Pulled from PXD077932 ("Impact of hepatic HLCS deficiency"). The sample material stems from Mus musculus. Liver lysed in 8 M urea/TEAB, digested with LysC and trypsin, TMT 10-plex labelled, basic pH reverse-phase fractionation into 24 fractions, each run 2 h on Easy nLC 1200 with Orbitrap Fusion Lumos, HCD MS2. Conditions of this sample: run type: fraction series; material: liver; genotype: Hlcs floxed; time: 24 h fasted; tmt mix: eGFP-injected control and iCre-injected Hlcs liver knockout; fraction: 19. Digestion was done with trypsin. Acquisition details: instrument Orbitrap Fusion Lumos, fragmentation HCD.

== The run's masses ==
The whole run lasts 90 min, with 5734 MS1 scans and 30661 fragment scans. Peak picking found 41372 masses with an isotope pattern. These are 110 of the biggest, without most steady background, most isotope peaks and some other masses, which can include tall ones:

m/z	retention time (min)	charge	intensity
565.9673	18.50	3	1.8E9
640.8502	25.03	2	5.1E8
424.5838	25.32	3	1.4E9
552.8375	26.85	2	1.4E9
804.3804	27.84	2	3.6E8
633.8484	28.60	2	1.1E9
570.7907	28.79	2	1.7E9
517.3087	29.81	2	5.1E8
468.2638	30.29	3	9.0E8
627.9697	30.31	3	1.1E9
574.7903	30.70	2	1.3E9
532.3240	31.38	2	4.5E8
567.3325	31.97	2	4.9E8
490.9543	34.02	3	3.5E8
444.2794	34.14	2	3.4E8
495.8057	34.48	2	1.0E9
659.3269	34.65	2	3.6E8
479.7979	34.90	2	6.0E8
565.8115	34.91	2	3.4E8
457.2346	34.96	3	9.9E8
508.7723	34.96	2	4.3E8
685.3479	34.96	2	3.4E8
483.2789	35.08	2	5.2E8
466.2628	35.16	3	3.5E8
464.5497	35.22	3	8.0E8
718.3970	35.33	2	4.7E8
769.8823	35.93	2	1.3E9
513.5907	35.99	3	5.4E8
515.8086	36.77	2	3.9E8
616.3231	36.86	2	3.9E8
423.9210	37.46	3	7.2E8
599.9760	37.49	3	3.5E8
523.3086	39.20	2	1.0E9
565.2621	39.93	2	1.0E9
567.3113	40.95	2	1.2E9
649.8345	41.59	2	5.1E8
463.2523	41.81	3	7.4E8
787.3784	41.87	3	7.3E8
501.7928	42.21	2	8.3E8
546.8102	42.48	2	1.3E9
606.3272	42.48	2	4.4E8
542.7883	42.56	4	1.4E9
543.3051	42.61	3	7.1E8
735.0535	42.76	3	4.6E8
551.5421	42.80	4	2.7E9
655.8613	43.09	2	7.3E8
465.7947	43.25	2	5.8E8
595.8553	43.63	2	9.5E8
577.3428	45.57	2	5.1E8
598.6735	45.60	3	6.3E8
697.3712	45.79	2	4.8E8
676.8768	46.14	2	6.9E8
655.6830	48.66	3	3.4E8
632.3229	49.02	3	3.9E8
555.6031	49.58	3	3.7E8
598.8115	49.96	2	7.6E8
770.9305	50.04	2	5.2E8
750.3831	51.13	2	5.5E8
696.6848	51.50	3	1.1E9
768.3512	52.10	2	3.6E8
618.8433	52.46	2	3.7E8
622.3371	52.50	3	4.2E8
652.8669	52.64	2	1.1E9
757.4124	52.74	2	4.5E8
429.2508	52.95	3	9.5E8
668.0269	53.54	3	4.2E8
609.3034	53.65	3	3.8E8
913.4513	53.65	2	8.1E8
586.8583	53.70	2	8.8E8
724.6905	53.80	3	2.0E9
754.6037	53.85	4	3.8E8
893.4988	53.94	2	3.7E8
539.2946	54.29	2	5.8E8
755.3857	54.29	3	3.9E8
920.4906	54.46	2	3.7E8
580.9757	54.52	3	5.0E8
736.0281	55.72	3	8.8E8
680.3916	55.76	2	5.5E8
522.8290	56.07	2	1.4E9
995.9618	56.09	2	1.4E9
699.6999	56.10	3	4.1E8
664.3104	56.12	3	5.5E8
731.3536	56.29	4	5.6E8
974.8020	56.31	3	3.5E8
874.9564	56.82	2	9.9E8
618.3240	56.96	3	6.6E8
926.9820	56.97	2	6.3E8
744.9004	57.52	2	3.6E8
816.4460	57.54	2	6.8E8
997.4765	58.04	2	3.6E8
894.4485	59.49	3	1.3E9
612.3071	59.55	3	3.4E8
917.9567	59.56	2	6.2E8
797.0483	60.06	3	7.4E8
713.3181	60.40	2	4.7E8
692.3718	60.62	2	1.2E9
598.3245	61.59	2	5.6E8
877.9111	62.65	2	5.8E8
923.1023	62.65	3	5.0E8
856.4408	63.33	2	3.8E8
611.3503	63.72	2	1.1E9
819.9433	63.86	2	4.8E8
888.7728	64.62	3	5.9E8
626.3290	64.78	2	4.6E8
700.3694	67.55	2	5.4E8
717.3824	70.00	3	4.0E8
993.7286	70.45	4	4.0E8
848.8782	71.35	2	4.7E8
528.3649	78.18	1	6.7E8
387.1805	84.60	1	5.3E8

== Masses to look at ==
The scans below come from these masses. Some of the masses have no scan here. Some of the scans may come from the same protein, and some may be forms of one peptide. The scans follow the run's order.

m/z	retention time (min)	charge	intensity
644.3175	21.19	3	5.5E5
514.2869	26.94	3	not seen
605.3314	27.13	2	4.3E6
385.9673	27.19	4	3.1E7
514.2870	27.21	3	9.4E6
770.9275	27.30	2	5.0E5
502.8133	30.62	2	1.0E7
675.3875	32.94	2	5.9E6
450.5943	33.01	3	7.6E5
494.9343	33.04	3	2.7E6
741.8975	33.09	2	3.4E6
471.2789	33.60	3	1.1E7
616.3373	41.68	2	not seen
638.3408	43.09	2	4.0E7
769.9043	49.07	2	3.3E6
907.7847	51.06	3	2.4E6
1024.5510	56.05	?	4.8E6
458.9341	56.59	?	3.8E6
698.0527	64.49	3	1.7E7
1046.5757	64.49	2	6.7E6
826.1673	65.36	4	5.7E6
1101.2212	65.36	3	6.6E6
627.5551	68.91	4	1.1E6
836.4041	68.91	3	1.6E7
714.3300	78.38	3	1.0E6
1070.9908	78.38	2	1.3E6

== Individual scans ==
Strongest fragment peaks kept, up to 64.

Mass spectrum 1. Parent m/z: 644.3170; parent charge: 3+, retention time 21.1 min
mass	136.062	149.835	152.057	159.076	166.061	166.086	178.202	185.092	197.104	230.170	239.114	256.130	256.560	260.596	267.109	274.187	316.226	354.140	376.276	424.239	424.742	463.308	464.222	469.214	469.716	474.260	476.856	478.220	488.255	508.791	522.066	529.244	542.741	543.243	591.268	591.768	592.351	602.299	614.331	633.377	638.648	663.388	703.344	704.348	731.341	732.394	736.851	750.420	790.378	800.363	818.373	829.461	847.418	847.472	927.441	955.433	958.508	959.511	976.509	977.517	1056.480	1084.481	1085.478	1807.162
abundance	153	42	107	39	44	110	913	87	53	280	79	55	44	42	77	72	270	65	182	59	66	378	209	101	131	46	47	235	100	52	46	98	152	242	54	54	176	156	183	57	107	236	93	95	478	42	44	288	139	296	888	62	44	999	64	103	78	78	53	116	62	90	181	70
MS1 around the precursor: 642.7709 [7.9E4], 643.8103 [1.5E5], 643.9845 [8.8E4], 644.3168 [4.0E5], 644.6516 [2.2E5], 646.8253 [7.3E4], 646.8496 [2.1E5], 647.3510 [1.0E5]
Peptide matches:
1) (tmt)-EENESHEPSAESK(tmt) (prob. 0.99)
Protein: Protein NEDD1 (Nedd1, P33215)
Interpreted peaks:
- 159.076: int(SA)
- 185.092: int(PS)
- 230.170: tag ion
- 239.114: int(HE-28)
- 256.130: int(PSA)
- 267.109: int(HE)
- 354.140: int(ESH)
- 376.276: y1
- 424.239: y6^2+
- 463.308: y2
- 469.214: b6-18^2+
- 478.220: b6^2+
- 488.255: b2
- 542.741: b7^2+
- 591.268: b8^2+
- 591.768: b8^2+ isotope
- 592.351: y3
- 602.299: b3
- 638.648: precursor-17^3+
- 663.388: y4
- 703.344: a4
- 731.341: b4
- 750.420: y5
- 790.378: a5
- 800.363: b5-18
- 818.373: b5
- 829.461: y6-18
- 847.472: y6
- 927.441: a6
- 955.433: b6
- 958.508: y7-18
- 959.511: y7-18 isotope
- 976.509: y7
- 1056.480: a7
- 1084.481: b7

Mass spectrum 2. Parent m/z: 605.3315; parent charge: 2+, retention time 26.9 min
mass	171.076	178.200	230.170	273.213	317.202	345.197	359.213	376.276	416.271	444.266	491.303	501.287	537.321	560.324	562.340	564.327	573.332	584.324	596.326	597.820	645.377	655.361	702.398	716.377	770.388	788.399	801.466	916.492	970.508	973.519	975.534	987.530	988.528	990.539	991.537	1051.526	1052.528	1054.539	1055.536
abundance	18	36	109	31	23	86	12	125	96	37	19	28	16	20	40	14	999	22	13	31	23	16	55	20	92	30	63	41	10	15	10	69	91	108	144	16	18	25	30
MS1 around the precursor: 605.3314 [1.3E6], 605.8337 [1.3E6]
Peptide matches:
1) (tmt)-DVGM(ox)ADK(tmt) (prob. 0.99)
Protein: Dynactin subunit 4 (Dctn4, Q8CBY8)
Interpreted peaks:
- 230.170: tag ion
- 317.202: a1
- 345.197: b1
- 376.276: y1
- 416.271: a2
- 444.266: b2
- 491.303: y2
- 501.287: b3
- 562.340: y3
- 573.332: precursor-64^2+
- 584.324: b4-64
- 596.326: precursor-18^2+
- 645.377: y4-64
- 655.361: b5-64
- 702.398: y5-64
- 770.388: b6-64
- 801.466: y6-64

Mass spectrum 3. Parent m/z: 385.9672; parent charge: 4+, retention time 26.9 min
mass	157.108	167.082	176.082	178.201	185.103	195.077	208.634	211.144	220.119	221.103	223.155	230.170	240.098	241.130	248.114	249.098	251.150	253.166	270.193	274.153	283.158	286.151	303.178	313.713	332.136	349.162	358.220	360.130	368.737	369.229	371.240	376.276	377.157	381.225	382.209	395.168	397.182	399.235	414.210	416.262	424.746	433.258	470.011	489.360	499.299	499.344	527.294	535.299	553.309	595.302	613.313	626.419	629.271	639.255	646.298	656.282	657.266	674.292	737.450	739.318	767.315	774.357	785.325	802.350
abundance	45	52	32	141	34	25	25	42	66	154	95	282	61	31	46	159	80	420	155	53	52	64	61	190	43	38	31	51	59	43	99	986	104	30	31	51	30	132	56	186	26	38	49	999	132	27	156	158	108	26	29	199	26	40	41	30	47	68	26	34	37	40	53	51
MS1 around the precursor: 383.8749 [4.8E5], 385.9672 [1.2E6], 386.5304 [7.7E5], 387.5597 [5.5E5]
Peptide matches:
1) LREQMEQHLK(tmt) (prob. 0.99)
Protein: Medium-chain acyl-CoA ligase ACSF2, mitochondrial (Acsf2, Q8VCW8)
Interpreted peaks:
- 223.155: int(HL-28)
- 230.170: tag ion
- 251.150: int(HL)
- 253.166: b2-17
- 270.193: b2
- 286.151: int(RE)
- 313.713: y3^2+
- 369.229: y4-17^2+
- 371.240: a3
- 376.276: y1
- 377.157: int(EQH-18)
- 381.225: b3-18
- 382.209: b3-17
- 395.168: int(EQH)
- 399.235: b3
- 414.210: int(REQ)
- 433.258: y5-18^2+
- 489.360: y2
- 499.299: a4
- 527.294: b4
- 626.419: y3
- 737.450: y4-17

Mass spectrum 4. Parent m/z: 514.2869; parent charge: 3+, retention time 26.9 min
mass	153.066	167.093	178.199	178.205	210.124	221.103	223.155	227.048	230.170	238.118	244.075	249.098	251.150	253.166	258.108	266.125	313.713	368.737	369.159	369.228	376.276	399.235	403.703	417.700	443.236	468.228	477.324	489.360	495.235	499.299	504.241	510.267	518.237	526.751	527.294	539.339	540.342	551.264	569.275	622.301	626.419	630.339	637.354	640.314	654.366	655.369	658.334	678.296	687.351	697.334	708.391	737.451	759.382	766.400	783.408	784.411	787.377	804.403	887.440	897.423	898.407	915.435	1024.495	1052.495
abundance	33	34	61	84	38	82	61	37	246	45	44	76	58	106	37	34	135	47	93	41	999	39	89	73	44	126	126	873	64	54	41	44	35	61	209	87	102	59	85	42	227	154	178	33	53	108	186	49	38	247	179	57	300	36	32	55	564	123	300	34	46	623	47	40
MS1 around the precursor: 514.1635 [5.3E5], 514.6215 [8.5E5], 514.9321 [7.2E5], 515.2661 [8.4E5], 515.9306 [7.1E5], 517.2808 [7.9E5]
The same neutral mass as scan 3, in a different charge state and at about the same time. Shared peaks include scan 3's b3, b4, y1, y2, y3 and y3^2+.
Peptide matches:
1) LREQMEQHLK(tmt) (prob. 0.99)
Protein: Medium-chain acyl-CoA ligase ACSF2, mitochondrial (Acsf2, Q8VCW8)
Interpreted peaks:
- 223.155: int(HL-28)
- 230.170: tag ion
- 251.150: int(HL)
- 253.166: b2-17
- 258.108: int(EQ)
- 266.125: int(QH)
- 313.713: y3^2+
- 369.228: y4-17^2+
- 376.276: y1
- 399.235: b3
- 489.360: y2
- 499.299: a4
- 510.267: b4-17
- 518.237: b8-17^2+
- 526.751: b8^2+
- 527.294: b4
- 626.419: y3
- 630.339: a5
- 658.334: b5
- 737.451: y4-17
- 759.382: a6
- 787.377: b6
- 887.440: a7
- 897.423: b7-18
- 898.407: b7-17
- 915.435: b7
- 1024.495: a8
- 1052.495: b8

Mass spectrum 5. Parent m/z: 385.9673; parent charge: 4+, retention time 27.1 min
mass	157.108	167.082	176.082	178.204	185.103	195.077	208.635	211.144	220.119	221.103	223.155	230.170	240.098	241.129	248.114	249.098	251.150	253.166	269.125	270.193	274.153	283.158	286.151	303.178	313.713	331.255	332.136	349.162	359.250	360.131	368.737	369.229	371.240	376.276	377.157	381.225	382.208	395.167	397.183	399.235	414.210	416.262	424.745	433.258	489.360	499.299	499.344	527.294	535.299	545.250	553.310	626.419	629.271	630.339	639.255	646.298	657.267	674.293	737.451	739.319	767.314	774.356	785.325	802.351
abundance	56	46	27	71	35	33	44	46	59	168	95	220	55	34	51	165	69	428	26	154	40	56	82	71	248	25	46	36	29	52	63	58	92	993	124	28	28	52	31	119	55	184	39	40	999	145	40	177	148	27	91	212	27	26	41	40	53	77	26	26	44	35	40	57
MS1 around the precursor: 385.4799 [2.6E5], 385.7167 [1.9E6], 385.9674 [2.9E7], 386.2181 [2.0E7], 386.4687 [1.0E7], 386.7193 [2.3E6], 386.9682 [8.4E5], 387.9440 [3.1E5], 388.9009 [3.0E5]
Same precursor as scan 3 and at about the same time. Shared peaks include that scan's b2, b3, b4, y1, y2, y3 and y3^2+.
Peptide matches:
1) LREQMEQHLK(tmt) (prob. 0.99)
Protein: Medium-chain acyl-CoA ligase ACSF2, mitochondrial (Acsf2, Q8VCW8)
Interpreted peaks:
- 223.155: int(HL-28)
- 230.170: tag ion
- 251.150: int(HL)
- 253.166: b2-17
- 270.193: b2
- 286.151: int(RE)
- 313.713: y3^2+
- 359.250: y1-17
- 369.229: y4-17^2+
- 371.240: a3
- 376.276: y1
- 377.157: int(EQH-18)
- 381.225: b3-18
- 382.208: b3-17
- 395.167: int(EQH)
- 399.235: b3
- 414.210: int(REQ)
- 433.258: y5-18^2+
- 489.360: y2
- 499.299: a4
- 527.294: b4
- 545.250: int(REQM)
- 626.419: y3
- 737.451: y4-17

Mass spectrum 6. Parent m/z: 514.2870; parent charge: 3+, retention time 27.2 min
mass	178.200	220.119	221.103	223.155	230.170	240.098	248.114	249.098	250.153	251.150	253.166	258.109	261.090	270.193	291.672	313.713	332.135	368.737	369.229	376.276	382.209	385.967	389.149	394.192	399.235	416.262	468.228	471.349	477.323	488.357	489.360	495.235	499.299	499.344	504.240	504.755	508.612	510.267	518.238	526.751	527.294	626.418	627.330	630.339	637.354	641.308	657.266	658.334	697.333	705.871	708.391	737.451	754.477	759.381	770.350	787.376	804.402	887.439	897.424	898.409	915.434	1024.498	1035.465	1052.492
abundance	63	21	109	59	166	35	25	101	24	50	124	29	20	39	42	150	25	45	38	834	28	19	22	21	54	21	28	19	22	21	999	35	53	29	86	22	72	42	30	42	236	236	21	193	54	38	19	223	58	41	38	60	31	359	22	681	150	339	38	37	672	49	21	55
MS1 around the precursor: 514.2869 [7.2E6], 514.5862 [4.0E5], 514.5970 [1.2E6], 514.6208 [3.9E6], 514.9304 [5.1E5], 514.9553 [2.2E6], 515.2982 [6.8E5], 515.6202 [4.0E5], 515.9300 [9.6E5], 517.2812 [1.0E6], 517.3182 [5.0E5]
The same precursor as scan 4 and at about the same time. Recurring here: that scan's b6, b7, b8, b8^2+, y1, y2, y3 and y3^2+.
Peptide matches:
1) LREQMEQHLK(tmt) (prob. 0.99)
Protein: Medium-chain acyl-CoA ligase ACSF2, mitochondrial (Acsf2, Q8VCW8)
Interpreted peaks:
- 223.155: int(HL-28)
- 230.170: tag ion
- 240.098: int(EQ-18)
- 251.150: int(HL)
- 253.166: b2-17
- 258.109: int(EQ)
- 261.090: int(ME)
- 270.193: b2
- 313.713: y3^2+
- 369.229: y4-17^2+
- 376.276: y1
- 382.209: b3-17
- 389.149: int(EQM)
- 394.192: b6^2+
- 399.235: b3
- 471.349: y2-18
- 489.360: y2
- 499.299: a4
- 508.612: precursor-17^3+
- 510.267: b4-17
- 518.238: b8-17^2+
- 526.751: b8^2+
- 527.294: b4
- 626.418: y3
- 627.330: y8-18^2+
- 630.339: a5
- 641.308: b5-17
- 658.334: b5
- 705.871: y9-17^2+
- 737.451: y4-17
- 754.477: y4
- 759.381: a6
- 770.350: b6-17
- 787.376: b6
- 887.439: a7
- 897.424: b7-18
- 898.409: b7-17
- 915.434: b7
- 1024.498: a8
- 1035.465: b8-17
- 1052.492: b8

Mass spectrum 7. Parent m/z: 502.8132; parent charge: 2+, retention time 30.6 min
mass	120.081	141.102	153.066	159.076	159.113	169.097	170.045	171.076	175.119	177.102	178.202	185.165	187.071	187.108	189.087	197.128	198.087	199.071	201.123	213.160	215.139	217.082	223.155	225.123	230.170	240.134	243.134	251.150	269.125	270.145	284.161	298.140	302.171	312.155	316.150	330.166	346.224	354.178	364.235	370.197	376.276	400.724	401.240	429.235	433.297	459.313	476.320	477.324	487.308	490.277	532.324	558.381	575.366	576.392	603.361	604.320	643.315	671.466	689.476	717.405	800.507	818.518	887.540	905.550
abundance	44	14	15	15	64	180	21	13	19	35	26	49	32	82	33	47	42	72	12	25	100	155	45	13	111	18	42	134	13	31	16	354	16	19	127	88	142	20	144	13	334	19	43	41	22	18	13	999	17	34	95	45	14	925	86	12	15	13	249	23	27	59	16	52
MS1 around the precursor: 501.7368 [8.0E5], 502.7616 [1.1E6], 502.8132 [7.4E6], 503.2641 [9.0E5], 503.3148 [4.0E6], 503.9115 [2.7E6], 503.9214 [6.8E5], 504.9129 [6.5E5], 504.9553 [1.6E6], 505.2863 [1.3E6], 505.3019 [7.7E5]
Peptide matches:
1) VSEIVTK(tmt) (prob. 0.99)
Protein: Heat shock 70 kDa protein 4L (Hspa4l, P48722)
Interpreted peaks:
- 159.113: a2
- 169.097: b2-18
- 185.165: int(IV-28)
- 187.108: b2
- 189.087: int(SE-28)
- 199.071: int(SE-18)
- 201.123: int(VT)
- 213.160: int(IV)
- 215.139: int(EI-28)
- 217.082: int(SE)
- 225.123: int(EI-18)
- 230.170: tag ion
- 243.134: int(EI)
- 298.140: b3-18
- 312.155: int(SEI-18)
- 316.150: b3
- 330.166: int(SEI)
- 376.276: y1
- 401.240: a4
- 429.235: b4
- 459.313: y2-18
- 477.324: y2
- 558.381: y3-18
- 576.392: y3
- 671.466: y4-18
- 689.476: y4
- 800.507: y5-18
- 818.518: y5
- 887.540: y6-18
- 905.550: y6

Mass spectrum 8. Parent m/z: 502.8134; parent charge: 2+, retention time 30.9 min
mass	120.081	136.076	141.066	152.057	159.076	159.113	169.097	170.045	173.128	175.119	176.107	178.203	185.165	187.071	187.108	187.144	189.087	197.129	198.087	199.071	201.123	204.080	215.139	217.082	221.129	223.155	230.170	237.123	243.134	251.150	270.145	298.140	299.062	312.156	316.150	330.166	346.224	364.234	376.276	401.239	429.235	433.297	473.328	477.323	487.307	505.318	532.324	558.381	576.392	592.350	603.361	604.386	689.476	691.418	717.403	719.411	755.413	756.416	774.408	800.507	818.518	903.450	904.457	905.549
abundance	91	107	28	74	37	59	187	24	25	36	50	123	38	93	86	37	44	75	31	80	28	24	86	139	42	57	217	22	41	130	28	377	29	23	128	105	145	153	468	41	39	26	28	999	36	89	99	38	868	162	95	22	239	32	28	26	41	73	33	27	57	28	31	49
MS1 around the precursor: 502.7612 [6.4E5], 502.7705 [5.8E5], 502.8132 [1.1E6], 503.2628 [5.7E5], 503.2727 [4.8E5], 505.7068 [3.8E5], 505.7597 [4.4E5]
Same precursor as scan 7 and at about the same time. The peaks in common include that scan's b3, b4, y1, y2, y3, y4, y5 and y6.
Peptide matches:
1) VSEIVTK(tmt) (prob. 0.99)
Protein: Heat shock 70 kDa protein 4L (Hspa4l, P48722)
Interpreted peaks:
- 159.113: a2
- 169.097: b2-18
- 173.128: int(VT-28)
- 187.108: b2
- 189.087: int(SE-28)
- 199.071: int(SE-18)
- 201.123: int(VT)
- 215.139: int(EI-28)
- 217.082: int(SE)
- 230.170: tag ion
- 243.134: int(EI)
- 298.140: b3-18
- 312.156: int(SEI-18)
- 316.150: b3
- 330.166: int(SEI)
- 376.276: y1
- 401.239: a4
- 429.235: b4
- 477.323: y2
- 558.381: y3-18
- 576.392: y3
- 689.476: y4
- 800.507: y5-18
- 818.518: y5
- 905.549: y6

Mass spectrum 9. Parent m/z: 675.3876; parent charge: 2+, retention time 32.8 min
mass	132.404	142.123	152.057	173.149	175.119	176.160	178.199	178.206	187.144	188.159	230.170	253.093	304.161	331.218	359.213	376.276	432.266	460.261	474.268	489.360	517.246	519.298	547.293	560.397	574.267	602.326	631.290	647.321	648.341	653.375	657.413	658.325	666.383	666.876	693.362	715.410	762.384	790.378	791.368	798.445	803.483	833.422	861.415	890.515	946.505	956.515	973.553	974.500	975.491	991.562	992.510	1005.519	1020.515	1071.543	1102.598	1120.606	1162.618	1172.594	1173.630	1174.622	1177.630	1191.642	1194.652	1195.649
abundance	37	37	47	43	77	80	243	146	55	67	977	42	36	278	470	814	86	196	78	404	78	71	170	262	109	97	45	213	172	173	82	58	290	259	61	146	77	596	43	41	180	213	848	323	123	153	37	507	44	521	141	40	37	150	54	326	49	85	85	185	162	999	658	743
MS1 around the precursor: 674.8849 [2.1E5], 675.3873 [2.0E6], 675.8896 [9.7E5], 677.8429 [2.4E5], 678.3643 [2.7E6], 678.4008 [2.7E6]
Peptide matches:
1) (tmt)-ETSENALK(tmt) (prob. 0.99)
Protein: Heat shock 70 kDa protein 4L (Hspa4l, P48722)
Interpreted peaks:
- 230.170: tag ion
- 331.218: a1
- 359.213: b1
- 376.276: y1
- 432.266: a2
- 460.261: b2
- 489.360: y2
- 519.298: a3
- 547.293: b3
- 560.397: y3
- 657.413: y4-17
- 658.325: b4-18
- 666.383: precursor-18^2+
- 666.876: precursor-17^2+
- 762.384: a5
- 790.378: b5
- 803.483: y5
- 833.422: a6
- 861.415: b6
- 890.515: y6
- 946.505: a7
- 973.553: y7-18
- 974.500: b7
- 991.562: y7

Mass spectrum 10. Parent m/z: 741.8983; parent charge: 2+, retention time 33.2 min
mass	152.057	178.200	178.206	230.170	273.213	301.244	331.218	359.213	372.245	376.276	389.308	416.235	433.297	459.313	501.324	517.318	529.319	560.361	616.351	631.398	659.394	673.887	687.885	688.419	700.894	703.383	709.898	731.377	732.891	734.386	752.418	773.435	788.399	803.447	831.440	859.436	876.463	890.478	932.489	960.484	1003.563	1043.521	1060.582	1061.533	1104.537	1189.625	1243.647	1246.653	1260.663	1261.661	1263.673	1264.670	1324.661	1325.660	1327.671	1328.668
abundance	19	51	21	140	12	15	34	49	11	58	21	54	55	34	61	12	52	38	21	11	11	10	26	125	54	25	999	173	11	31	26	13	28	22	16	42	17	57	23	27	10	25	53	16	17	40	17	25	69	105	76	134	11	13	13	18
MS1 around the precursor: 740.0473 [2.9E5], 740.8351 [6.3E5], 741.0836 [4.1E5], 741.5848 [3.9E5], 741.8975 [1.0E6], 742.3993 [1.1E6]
Peptide matches:
1) (tmt)-EGISDGATM(ox)K(tmt) (prob. 0.99)
Protein: RAC-beta serine/threonine-protein kinase (Akt2, Q60823)
Interpreted peaks:
- 230.170: tag ion
- 331.218: a1
- 359.213: b1
- 376.276: y1
- 416.235: b2
- 459.313: y2-64
- 501.324: a3
- 529.319: b3
- 560.361: y3-64
- 616.351: b4
- 631.398: y4-64
- 688.419: y5-64
- 703.383: a5
- 709.898: precursor-64^2+
- 731.377: b5
- 732.891: precursor-18^2+
- 752.418: y5
- 788.399: b6
- 803.447: y6-64
- 831.440: a7
- 859.436: b7
- 890.478: y7-64
- 932.489: a8
- 960.484: b8
- 1003.563: y8-64
- 1043.521: b9-64
- 1060.582: y9-64

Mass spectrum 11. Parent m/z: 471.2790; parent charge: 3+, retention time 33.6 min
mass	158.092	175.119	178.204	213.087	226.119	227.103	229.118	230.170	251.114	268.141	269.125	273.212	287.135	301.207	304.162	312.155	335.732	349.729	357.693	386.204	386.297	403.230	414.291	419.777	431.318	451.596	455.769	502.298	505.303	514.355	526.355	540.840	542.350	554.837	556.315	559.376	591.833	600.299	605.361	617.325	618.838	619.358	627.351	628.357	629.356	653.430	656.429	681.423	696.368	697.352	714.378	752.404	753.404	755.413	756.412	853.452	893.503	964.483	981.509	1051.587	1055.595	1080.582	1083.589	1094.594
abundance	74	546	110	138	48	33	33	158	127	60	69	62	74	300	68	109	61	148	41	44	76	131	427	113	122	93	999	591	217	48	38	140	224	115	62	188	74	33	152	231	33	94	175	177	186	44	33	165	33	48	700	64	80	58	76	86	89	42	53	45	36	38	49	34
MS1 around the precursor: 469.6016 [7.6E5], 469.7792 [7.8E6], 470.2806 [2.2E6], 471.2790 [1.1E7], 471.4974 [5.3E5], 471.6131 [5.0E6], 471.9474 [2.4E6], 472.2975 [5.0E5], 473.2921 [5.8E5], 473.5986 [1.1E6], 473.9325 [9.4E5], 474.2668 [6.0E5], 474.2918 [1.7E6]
Peptide matches:
1) (tmt)-ALQRPDVVER (prob. 0.99)
Protein: sn-1-specific diacylglycerol lipase ABHD11 (Abhd11, Q8K4F5)
Interpreted peaks:
- 158.092: y1-17
- 175.119: y1
- 213.087: int(PD)
- 229.118: int(VE)
- 230.170: tag ion
- 273.212: a1
- 287.135: y2-17
- 301.207: b1
- 304.162: y2
- 312.155: int(PDV)
- 349.729: b4^2+
- 357.693: y6^2+
- 386.204: y3-17
- 386.297: a2
- 403.230: y3
- 414.291: b2
- 455.769: b6^2+
- 502.298: y4
- 505.303: b7^2+
- 514.355: a3
- 542.350: b3
- 554.837: b8^2+
- 556.315: y9^2+
- 600.299: y5-17
- 617.325: y5
- 619.358: b9^2+
- 681.423: b4-17
- 696.368: y6-18
- 697.352: y6-17
- 714.378: y6
- 853.452: y7-17
- 893.503: b6-17
- 981.509: y8-17
- 1094.594: y9-17

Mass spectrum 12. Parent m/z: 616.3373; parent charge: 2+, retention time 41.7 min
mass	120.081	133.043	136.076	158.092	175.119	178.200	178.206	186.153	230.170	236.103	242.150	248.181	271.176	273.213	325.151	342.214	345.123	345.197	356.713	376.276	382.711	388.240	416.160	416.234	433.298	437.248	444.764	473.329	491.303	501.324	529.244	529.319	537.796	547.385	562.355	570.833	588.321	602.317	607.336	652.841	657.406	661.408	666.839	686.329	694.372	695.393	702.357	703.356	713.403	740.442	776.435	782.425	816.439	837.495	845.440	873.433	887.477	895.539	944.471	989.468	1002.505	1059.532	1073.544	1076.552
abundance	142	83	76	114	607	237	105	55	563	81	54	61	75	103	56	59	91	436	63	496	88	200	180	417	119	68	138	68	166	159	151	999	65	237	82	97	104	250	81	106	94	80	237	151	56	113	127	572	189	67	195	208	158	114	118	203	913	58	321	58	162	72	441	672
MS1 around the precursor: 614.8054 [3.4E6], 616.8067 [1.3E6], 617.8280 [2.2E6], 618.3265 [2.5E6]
Peptide matches:
1) (tmt)-DALPSC(cam)AIR (prob. 0.99)
Protein: N-acetylmuramoyl-L-alanine amidase (Pglyrp2, Q8VCS0)
Interpreted peaks:
- 133.043: imm(C(cam))
- 158.092: y1-17
- 175.119: y1
- 230.170: tag ion
- 271.176: y2-17
- 342.214: y3-17
- 345.123: int(PSC(cam))
- 345.197: b1
- 388.240: a2
- 416.160: int(PSC(cam)A)
- 416.234: b2
- 501.324: a3
- 529.244: int(PSC(cam)AI)
- 529.319: b3
- 607.336: precursor-18^2+
- 686.329: y6-17
- 695.393: b5-18
- 703.356: y6
- 713.403: b5
- 816.439: y7
- 845.440: a6
- 873.433: b6
- 887.477: y8
- 944.471: b7

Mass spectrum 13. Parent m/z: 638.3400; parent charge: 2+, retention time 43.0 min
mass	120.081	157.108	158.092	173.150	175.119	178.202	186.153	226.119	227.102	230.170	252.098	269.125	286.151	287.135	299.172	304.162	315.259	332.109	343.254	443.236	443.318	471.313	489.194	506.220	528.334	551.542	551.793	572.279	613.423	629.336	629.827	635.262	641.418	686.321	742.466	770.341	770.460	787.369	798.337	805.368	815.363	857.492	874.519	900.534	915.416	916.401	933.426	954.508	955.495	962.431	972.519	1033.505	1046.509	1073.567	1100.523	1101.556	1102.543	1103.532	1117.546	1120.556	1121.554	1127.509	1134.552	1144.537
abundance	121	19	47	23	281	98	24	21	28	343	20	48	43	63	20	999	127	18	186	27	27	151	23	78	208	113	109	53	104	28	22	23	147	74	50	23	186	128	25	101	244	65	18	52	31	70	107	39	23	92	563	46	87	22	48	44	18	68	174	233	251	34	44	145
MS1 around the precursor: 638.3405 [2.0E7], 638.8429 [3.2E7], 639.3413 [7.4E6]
Peptide matches:
1) (tmt)-LQGLESDER (prob. 0.99)
Protein: Peroxiredoxin-4 (Prdx4, O08807)
Interpreted peaks:
- 157.108: y1-18
- 158.092: y1-17
- 175.119: y1
- 230.170: tag ion
- 286.151: y2-18
- 287.135: y2-17
- 299.172: int(QGL)
- 304.162: y2
- 315.259: a1
- 332.109: int(ESD)
- 343.254: b1
- 443.318: a2
- 471.313: b2
- 489.194: y4-17
- 506.220: y4
- 528.334: b3
- 613.423: a4
- 629.336: precursor-18^2+
- 629.827: precursor-17^2+
- 635.262: y5
- 641.418: b4
- 742.466: a5
- 770.460: b5
- 805.368: y7
- 857.492: b6
- 915.416: y8-18
- 916.401: y8-17
- 933.426: y8
- 954.508: b7-18
- 955.495: b7-17
- 972.519: b7
- 1073.567: a8
- 1101.556: b8

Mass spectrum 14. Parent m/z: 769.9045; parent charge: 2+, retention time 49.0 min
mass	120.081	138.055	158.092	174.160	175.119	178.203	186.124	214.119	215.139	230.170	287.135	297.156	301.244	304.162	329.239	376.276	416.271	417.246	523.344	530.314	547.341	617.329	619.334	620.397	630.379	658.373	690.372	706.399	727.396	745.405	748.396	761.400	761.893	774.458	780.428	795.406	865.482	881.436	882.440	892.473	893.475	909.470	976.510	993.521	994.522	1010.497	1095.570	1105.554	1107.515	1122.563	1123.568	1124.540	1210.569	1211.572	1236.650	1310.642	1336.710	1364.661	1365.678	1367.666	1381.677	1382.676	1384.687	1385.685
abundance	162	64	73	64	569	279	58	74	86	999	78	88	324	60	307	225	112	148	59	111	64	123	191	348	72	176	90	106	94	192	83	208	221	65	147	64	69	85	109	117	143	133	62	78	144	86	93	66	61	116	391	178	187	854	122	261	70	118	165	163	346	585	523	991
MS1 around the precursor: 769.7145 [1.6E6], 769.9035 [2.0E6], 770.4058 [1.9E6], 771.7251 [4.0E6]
Peptide matches:
1) (tmt)-VSNQSFTEIER (prob. 0.99)
Protein: ADP-ribosylation factor GTPase-activating protein 2 (Arfgap2, Q99K28)
Interpreted peaks:
- 120.081: imm(F)
- 158.092: y1-17
- 175.119: y1
- 230.170: tag ion
- 287.135: y2-17
- 301.244: a1
- 304.162: y2
- 329.239: b1
- 416.271: b2
- 417.246: y3
- 530.314: b3
- 630.379: a4
- 658.373: b4
- 727.396: b5-18
- 745.405: b5
- 881.436: y7
- 892.473: b6
- 993.521: b7
- 1122.563: b8
- 1210.569: y10

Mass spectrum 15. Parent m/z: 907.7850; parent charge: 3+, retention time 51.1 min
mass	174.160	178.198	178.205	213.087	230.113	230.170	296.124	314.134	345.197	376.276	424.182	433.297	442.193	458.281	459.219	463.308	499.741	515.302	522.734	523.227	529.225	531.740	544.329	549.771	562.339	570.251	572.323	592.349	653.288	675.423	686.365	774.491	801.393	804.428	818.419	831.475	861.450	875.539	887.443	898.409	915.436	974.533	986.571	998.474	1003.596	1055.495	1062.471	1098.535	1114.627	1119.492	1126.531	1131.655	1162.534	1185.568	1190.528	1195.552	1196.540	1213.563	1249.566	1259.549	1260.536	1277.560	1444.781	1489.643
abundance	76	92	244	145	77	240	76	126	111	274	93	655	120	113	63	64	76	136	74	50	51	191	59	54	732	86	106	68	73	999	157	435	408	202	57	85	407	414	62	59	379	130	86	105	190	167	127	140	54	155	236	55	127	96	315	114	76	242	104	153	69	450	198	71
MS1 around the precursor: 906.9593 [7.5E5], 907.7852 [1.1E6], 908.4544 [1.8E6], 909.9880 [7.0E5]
Peptide matches:
1) (tmt)-DLGGNDNM(ox)GASPDTQQTVIEGK(tmt) (prob. 0.99)
Protein: Polymeric immunoglobulin receptor (Pigr, O70570)
Interpreted peaks:
- 213.087: int(PD)
- 230.113: int(TQ)
- 230.170: tag ion
- 296.124: int(PDT-18)
- 314.134: int(PDT)
- 345.197: b1
- 376.276: y1
- 433.297: y2
- 442.193: int(PDTQ)
- 458.281: b2
- 459.219: int(TQQT)
- 515.302: b3
- 544.329: y3-18
- 562.339: y3
- 570.251: int(PDTQQ)
- 572.323: b4
- 675.423: y4
- 686.365: b5
- 774.491: y5
- 801.393: b6
- 875.539: y6
- 887.443: a7
- 898.409: b7-17
- 915.436: b7
- 986.571: y7-17
- 998.474: b8-64
- 1003.596: y7
- 1055.495: b9-64
- 1062.471: b8
- 1114.627: y8-17
- 1119.492: b9
- 1126.531: b10-64
- 1131.655: y8
- 1162.534: a10
- 1190.528: b10
- 1213.563: b11-64
- 1249.566: a11
- 1259.549: b11-18
- 1260.536: b11-17
- 1277.560: b11
- 1444.781: y11
- 1489.643: b13

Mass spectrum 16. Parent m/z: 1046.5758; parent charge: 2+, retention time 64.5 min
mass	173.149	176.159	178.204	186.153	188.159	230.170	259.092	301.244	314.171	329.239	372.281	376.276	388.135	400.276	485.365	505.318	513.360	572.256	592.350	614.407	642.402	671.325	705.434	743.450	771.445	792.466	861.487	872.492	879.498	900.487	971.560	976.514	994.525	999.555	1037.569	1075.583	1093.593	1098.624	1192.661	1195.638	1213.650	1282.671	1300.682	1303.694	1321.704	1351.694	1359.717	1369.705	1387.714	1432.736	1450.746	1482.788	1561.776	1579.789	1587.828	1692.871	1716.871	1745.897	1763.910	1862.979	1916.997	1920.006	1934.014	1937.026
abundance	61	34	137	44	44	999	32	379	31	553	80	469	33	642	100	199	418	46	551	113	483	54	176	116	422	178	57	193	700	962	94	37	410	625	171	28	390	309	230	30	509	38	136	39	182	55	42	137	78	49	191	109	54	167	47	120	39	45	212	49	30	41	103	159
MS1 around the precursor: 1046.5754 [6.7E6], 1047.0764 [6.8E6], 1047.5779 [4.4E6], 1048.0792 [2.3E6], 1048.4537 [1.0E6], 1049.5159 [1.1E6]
Peptide matches:
1) (tmt)-VALEEEVVDSSISEK(tmt) (prob. 0.99)
Protein: Polymeric immunoglobulin receptor (Pigr, O70570)
Interpreted peaks:
- 230.170: tag ion
- 259.092: int(EE)
- 301.244: a1
- 314.171: int(ALE)
- 329.239: b1
- 372.281: a2
- 376.276: y1
- 388.135: int(EEE)
- 400.276: b2
- 485.365: a3
- 505.318: y2
- 513.360: b3
- 592.350: y3
- 614.407: a4
- 642.402: b4
- 705.434: y4
- 743.450: a5
- 771.445: b5
- 792.466: y5
- 861.487: y6-18
- 872.492: a6
- 879.498: y6
- 900.487: b6
- 971.560: a7
- 976.514: y7-18
- 994.525: y7
- 999.555: b7
- 1037.569: precursor-18^2+
- 1075.583: y8-18
- 1093.593: y8
- 1098.624: b8
- 1192.661: y9
- 1195.638: b9-18
- 1213.650: b9
- 1282.671: b10-18
- 1300.682: b10
- 1303.694: y10-18
- 1321.704: y10
- 1359.717: a11
- 1369.705: b11-18
- 1387.714: b11
- 1432.736: y11-18
- 1450.746: y11
- 1482.788: b12-18
- 1561.776: y12-18
- 1579.789: y12
- 1587.828: b13
- 1692.871: y13
- 1716.871: b14
- 1745.897: y14-18
- 1763.910: y14

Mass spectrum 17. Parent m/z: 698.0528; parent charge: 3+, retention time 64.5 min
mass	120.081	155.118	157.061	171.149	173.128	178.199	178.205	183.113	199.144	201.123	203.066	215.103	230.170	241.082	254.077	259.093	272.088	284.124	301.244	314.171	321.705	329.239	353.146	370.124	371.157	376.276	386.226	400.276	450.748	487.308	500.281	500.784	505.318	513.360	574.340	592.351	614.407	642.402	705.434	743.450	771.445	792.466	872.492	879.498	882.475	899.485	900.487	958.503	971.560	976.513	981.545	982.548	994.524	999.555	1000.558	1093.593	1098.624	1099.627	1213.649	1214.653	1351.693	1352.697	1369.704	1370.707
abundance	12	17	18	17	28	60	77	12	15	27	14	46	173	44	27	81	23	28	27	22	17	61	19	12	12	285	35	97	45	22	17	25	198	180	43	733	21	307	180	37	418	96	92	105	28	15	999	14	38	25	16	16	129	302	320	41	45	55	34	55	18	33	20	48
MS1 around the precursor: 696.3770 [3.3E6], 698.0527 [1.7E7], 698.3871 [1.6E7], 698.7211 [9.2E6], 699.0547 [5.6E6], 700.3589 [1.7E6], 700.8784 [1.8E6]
Same neutral mass as scan 16, at another charge and at about the same time. Shared peaks include scan 16's y1, y2, y3, y4, y5, y6, y7 and y8.
Peptide matches:
1) (tmt)-VALEEEVVDSSISEK(tmt) (prob. 0.99)
Protein: Polymeric immunoglobulin receptor (Pigr, O70570)
Interpreted peaks:
- 171.149: int(VV-28)
- 173.128: int(SI-28)
- 183.113: int(SI-18)
- 199.144: int(VV)
- 201.123: int(SI)
- 203.066: int(DS)
- 215.103: int(VD)
- 230.170: tag ion
- 241.082: int(EE-18)
- 259.093: int(EE)
- 301.244: a1
- 314.171: int(ALE)
- 329.239: b1
- 376.276: y1
- 400.276: b2
- 487.308: y2-18
- 505.318: y2
- 513.360: b3
- 574.340: y3-18
- 592.351: y3
- 614.407: a4
- 642.402: b4
- 705.434: y4
- 743.450: a5
- 771.445: b5
- 792.466: y5
- 872.492: a6
- 879.498: y6
- 900.487: b6
- 971.560: a7
- 976.513: y7-18
- 981.545: b7-18
- 982.548: b7-18 isotope
- 994.524: y7
- 999.555: b7
- 1000.558: b7 isotope
- 1093.593: y8
- 1098.624: b8
- 1099.627: b8 isotope
- 1213.649: b9
- 1369.704: b11-18

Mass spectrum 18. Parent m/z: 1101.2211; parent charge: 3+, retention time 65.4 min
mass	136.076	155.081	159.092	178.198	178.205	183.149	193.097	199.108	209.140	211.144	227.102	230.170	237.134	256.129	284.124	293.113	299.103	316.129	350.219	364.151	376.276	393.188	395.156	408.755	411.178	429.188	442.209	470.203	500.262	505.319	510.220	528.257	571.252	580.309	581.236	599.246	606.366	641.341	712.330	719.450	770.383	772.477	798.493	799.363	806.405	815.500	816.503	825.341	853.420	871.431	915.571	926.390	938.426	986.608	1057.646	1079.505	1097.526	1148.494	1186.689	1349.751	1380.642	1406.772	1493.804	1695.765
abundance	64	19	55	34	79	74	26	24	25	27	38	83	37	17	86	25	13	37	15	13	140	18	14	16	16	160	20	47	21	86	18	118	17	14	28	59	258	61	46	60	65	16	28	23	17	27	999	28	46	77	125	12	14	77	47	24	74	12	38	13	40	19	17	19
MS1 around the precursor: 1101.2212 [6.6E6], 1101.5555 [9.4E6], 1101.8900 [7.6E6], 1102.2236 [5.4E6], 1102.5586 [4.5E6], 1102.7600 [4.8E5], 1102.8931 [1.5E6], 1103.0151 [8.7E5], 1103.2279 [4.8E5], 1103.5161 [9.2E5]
Peptide matches:
1) YQHVIETPEPGEWELSGYEAAVPITEK(tmt) (prob. 0.99)
Protein: Glucokinase regulatory protein (Gckr, Q91X44)
Interpreted peaks:
- 136.076: imm(Y)
- 155.081: int(PG)
- 159.092: imm(W)
- 183.149: int(PI-28)
- 199.108: int(TP)
- 209.140: int(HV-28)
- 211.144: int(PI)
- 227.102: int(PE)
- 230.170: tag ion
- 237.134: int(HV)
- 284.124: int(EPG)
- 293.113: int(YE)
- 316.129: int(EW)
- 350.219: int(HVI)
- 364.151: int(YEA)
- 376.276: y1
- 408.755: y5^2+
- 411.178: b3-18
- 429.188: b3
- 470.203: int(PGEW)
- 500.262: a4
- 505.319: y2
- 510.220: int(PEPGE)
- 528.257: b4
- 599.246: int(PGEWE)
- 606.366: y3
- 641.341: b5
- 712.330: int(PGEWEL)
- 719.450: y4
- 770.383: b6
- 798.493: y5-18
- 816.503: y5
- 853.420: b7-18
- 871.431: b7
- 915.571: y6
- 986.608: y7
- 1057.646: y8
- 1097.526: b9
- 1186.689: y9
- 1349.751: y10
- 1380.642: b12
- 1406.772: y11
- 1493.804: y12
- 1695.765: b14

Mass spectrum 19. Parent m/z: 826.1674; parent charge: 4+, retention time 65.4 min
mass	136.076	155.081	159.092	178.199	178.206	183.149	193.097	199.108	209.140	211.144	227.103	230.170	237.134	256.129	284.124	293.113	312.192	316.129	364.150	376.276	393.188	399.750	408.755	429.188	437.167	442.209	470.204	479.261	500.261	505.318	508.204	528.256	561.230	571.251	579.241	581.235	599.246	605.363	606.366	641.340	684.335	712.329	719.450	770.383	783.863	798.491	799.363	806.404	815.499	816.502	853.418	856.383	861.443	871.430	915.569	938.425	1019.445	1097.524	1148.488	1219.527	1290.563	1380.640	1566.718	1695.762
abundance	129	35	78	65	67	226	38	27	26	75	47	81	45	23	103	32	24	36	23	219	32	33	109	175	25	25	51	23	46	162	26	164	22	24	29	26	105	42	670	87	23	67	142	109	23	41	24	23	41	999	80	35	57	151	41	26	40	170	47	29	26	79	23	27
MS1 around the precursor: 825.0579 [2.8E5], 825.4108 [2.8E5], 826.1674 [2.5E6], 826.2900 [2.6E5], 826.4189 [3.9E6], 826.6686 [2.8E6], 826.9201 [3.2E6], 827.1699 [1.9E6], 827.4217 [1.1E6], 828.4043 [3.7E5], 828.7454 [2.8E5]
The same neutral mass as scan 18, at another charge and at about the same time. Shared peaks include scan 18's b14, y1, y2, y3, y4, y5, y5^2+ and y6.
Peptide matches:
1) YQHVIETPEPGEWELSGYEAAVPITEK(tmt) (prob. 0.99)
Protein: Glucokinase regulatory protein (Gckr, Q91X44)
Interpreted peaks:
- 136.076: imm(Y)
- 155.081: int(PG)
- 159.092: imm(W)
- 183.149: int(PI-28)
- 199.108: int(TP)
- 209.140: int(HV-28)
- 211.144: int(PI)
- 227.103: int(PE)
- 230.170: tag ion
- 237.134: int(HV)
- 284.124: int(EPG)
- 293.113: int(YE)
- 312.192: int(PIT)
- 316.129: int(EW)
- 364.150: int(YEA)
- 376.276: y1
- 399.750: y5-18^2+
- 408.755: y5^2+
- 429.188: b3
- 437.167: int(SGYE)
- 470.204: int(PGEW)
- 479.261: int(HVIE)
- 500.261: a4
- 505.318: y2
- 528.256: b4
- 599.246: int(PGEWE)
- 606.366: y3
- 641.340: b5
- 712.329: int(PGEWEL)
- 719.450: y4
- 770.383: b6
- 783.863: b13^2+
- 798.491: y5-18
- 816.502: y5
- 853.418: b7-18
- 871.430: b7
- 915.569: y6
- 1097.524: b9
- 1380.640: b12
- 1566.718: b13
- 1695.762: b14

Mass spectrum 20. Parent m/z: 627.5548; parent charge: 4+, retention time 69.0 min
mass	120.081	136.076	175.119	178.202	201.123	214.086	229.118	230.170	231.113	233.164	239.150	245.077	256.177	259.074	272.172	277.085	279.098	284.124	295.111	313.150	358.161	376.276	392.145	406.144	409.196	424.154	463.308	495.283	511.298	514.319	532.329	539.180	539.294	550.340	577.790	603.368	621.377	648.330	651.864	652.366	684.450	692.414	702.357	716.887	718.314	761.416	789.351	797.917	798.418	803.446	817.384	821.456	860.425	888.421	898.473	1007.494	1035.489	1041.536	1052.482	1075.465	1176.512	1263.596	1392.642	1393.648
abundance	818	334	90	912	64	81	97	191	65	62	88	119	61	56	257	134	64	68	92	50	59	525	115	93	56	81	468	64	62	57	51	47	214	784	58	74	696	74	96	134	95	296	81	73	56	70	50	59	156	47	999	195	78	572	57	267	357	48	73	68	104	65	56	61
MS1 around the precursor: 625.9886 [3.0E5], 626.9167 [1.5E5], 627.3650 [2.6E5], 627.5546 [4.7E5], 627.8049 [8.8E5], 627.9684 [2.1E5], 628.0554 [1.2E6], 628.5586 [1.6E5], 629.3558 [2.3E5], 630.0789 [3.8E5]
Peptide matches:
1) VRGPEYDAFLDEFM(ox)EAASSK(tmt) (prob. 0.99)
Protein: NADP-dependent malic enzyme (Me1, P06801)
Interpreted peaks:
- 120.081: b2-17^2+
- 136.076: imm(Y)
- 201.123: int(LD-28)
- 229.118: int(LD)
- 230.170: tag ion
- 239.150: b2-17
- 245.077: int(DE)
- 256.177: b2
- 259.074: int(M(ox)E-18)
- 277.085: int(M(ox)E)
- 279.098: int(YD)
- 284.124: int(GPE)
- 295.111: int(FM(ox))
- 358.161: int(LDE)
- 376.276: y1
- 392.145: int(DEF)
- 406.144: int(EFM(ox)-18)
- 409.196: b7^2+
- 424.154: int(EFM(ox))
- 463.308: y2
- 511.298: a5
- 532.329: y3-18
- 539.180: int(DEFM(ox))
- 539.294: b5
- 550.340: y3
- 603.368: y4-18
- 621.377: y4
- 692.414: y5
- 702.357: b6
- 803.446: y6-18
- 817.384: b7
- 821.456: y6
- 860.425: a8
- 888.421: b8
- 1007.494: a9
- 1035.489: b9
- 1263.596: b11
- 1392.642: b12
- 1393.648: b12 isotope

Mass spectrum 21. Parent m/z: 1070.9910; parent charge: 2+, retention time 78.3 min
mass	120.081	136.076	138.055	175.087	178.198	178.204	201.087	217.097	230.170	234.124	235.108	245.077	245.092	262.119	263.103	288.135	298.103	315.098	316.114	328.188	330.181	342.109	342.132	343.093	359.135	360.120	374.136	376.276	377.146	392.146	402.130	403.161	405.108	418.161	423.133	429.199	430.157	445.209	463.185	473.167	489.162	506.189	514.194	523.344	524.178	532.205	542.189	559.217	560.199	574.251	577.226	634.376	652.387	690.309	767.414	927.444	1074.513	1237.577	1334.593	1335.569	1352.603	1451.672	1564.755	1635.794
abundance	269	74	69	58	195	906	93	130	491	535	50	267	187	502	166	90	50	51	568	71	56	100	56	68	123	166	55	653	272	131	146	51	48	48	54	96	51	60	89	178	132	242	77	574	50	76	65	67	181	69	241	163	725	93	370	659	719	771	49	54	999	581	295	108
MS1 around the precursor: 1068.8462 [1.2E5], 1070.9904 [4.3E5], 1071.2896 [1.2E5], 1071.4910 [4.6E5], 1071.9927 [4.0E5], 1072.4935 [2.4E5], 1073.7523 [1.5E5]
Peptide matches:
1) NFDEALVDYFC(cam)DEFK(tmt) (prob. 0.99)
Protein: Heat shock 70 kDa protein 4L (Hspa4l, P48722)
Interpreted peaks:
- 120.081: imm(F)
- 136.076: imm(Y)
- 201.087: int(EA)
- 230.170: tag ion
- 234.124: a2
- 235.108: int(FD-28)
- 245.077: int(DE)
- 245.092: b2-17
- 262.119: b2
- 263.103: int(FD)
- 298.103: int(DEA-18)
- 316.114: int(DEA)
- 328.188: int(LVD)
- 359.135: b3-18
- 360.120: b3-17
- 374.136: int(FDE-18)
- 376.276: y1
- 377.146: b3
- 392.146: int(FDE)
- 405.108: int(C(cam)DE)
- 423.133: int(FC(cam)D)
- 429.199: int(DEAL)
- 463.185: int(FDEA)
- 489.162: b4-17
- 506.189: b4
- 523.344: y2
- 559.217: b5-18
- 560.199: b5-17
- 577.226: b5
- 634.376: y3-18
- 652.387: y3
- 690.309: b6
- 767.414: y4
- 927.444: y5
- 1074.513: y6
- 1237.577: y7
- 1334.593: y8-18
- 1335.569: y8-17
- 1352.603: y8
- 1451.672: y9
- 1564.755: y10
- 1635.794: y11

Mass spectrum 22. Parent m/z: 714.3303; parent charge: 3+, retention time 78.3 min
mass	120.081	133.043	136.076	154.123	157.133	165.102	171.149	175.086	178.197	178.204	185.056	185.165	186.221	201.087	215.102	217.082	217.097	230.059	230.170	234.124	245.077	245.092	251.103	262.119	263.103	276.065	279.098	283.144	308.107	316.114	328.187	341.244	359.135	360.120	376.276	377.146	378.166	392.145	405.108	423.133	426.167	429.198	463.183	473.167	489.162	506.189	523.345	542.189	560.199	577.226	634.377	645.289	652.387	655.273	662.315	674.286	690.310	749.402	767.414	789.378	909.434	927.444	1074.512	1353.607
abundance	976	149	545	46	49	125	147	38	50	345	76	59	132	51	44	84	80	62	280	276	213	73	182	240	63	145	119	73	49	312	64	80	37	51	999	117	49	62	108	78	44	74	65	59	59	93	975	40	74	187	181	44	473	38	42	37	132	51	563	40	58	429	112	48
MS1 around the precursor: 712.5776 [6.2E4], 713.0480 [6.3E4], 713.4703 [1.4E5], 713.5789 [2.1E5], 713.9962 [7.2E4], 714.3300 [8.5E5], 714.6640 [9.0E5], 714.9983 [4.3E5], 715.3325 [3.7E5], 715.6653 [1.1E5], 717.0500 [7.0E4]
The same neutral mass as scan 21, in a different charge state and at about the same time. The peaks in common include that scan's b5, b6, y1, y2, y3, y4, y5 and y6.
Peptide matches:
1) NFDEALVDYFC(cam)DEFK(tmt) (prob. 0.99)
Protein: Heat shock 70 kDa protein 4L (Hspa4l, P48722)
Interpreted peaks:
- 120.081: imm(F)
- 133.043: imm(C(cam))
- 136.076: imm(Y)
- 201.087: int(EA)
- 215.102: int(VD)
- 217.082: int(DE-28)
- 230.170: tag ion
- 234.124: a2
- 245.077: int(DE)
- 245.092: b2-17
- 251.103: int(DY-28)
- 262.119: b2
- 263.103: int(FD)
- 276.065: int(C(cam)D)
- 279.098: int(DY)
- 308.107: int(FC(cam))
- 316.114: int(DEA)
- 328.187: int(LVD)
- 359.135: b3-18
- 360.120: b3-17
- 376.276: y1
- 377.146: b3
- 378.166: int(VDY)
- 392.145: int(FDE)
- 405.108: int(C(cam)DE)
- 423.133: int(FC(cam)D)
- 426.167: int(DYF)
- 429.198: int(DEAL)
- 463.183: int(FDEA)
- 489.162: b4-17
- 506.189: b4
- 523.345: y2
- 560.199: b5-17
- 577.226: b5
- 634.377: y3-18
- 652.387: y3
- 662.315: a6
- 690.310: b6
- 749.402: y4-18
- 767.414: y4
- 789.378: b7
- 909.434: y5-18
- 927.444: y5
- 1074.512: y6

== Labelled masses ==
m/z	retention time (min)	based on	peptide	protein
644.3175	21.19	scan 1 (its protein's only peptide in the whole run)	(tmt)-EENESHEPSAESK(tmt)	Nedd1 (rests on one peptide)
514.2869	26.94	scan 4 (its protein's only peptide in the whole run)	LREQMEQHLK(tmt)	Acsf2 (rests on one peptide)
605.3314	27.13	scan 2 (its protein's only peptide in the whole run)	(tmt)-DVGM(ox)ADK(tmt)	Dctn4 (rests on one peptide)
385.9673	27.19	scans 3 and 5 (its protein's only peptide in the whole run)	LREQMEQHLK(tmt)	Acsf2 (rests on one peptide)
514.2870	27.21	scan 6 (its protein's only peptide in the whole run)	LREQMEQHLK(tmt)	Acsf2 (rests on one peptide)
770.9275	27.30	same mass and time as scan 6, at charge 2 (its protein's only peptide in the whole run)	LREQMEQHLK(tmt)	Acsf2 (rests on one peptide)
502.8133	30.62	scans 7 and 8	VSEIVTK(tmt)	Hspa4l
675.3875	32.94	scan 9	(tmt)-ETSENALK(tmt)	Hspa4l
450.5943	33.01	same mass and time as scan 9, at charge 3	(tmt)-ETSENALK(tmt)	Hspa4l
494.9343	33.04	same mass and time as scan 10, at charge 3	(tmt)-EGISDGATM(ox)K(tmt)	Akt2
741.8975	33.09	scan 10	(tmt)-EGISDGATM(ox)K(tmt)	Akt2
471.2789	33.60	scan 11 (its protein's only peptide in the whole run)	(tmt)-ALQRPDVVER	Abhd11 (rests on one peptide)
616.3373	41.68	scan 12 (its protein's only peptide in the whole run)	(tmt)-DALPSC(cam)AIR	Pglyrp2 (rests on one peptide)
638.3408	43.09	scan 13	(tmt)-LQGLESDER	Prdx4
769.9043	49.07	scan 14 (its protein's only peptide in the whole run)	(tmt)-VSNQSFTEIER	Arfgap2 (rests on one peptide)
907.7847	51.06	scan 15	(tmt)-DLGGNDNM(ox)GASPDTQQTVIEGK(tmt)	Pigr
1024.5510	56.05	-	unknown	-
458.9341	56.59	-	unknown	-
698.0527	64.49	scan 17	(tmt)-VALEEEVVDSSISEK(tmt)	Pigr
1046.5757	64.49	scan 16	(tmt)-VALEEEVVDSSISEK(tmt)	Pigr
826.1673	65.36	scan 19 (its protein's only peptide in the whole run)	YQHVIETPEPGEWELSGYEAAVPITEK(tmt)	Gckr (rests on one peptide)
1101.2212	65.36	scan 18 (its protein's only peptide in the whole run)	YQHVIETPEPGEWELSGYEAAVPITEK(tmt)	Gckr (rests on one peptide)
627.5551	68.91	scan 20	VRGPEYDAFLDEFM(ox)EAASSK(tmt)	Me1
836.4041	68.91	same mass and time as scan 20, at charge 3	VRGPEYDAFLDEFM(ox)EAASSK(tmt)	Me1
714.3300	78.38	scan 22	NFDEALVDYFC(cam)DEFK(tmt)	Hspa4l
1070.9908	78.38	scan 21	NFDEALVDYFC(cam)DEFK(tmt)	Hspa4l

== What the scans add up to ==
- Scans 7, 8, 9, 21 and 22: 3 peptides of Heat shock 70 kDa protein 4L (Hspa4l, P48722). These scans cover residues 127-134, 235-249 and 768-774 of its 838 residues.
- Scans 15, 16 and 17: 2 peptides of Polymeric immunoglobulin receptor (Pigr, O70570). These scans cover residues 585-599 and 698-719 of its 771 residues.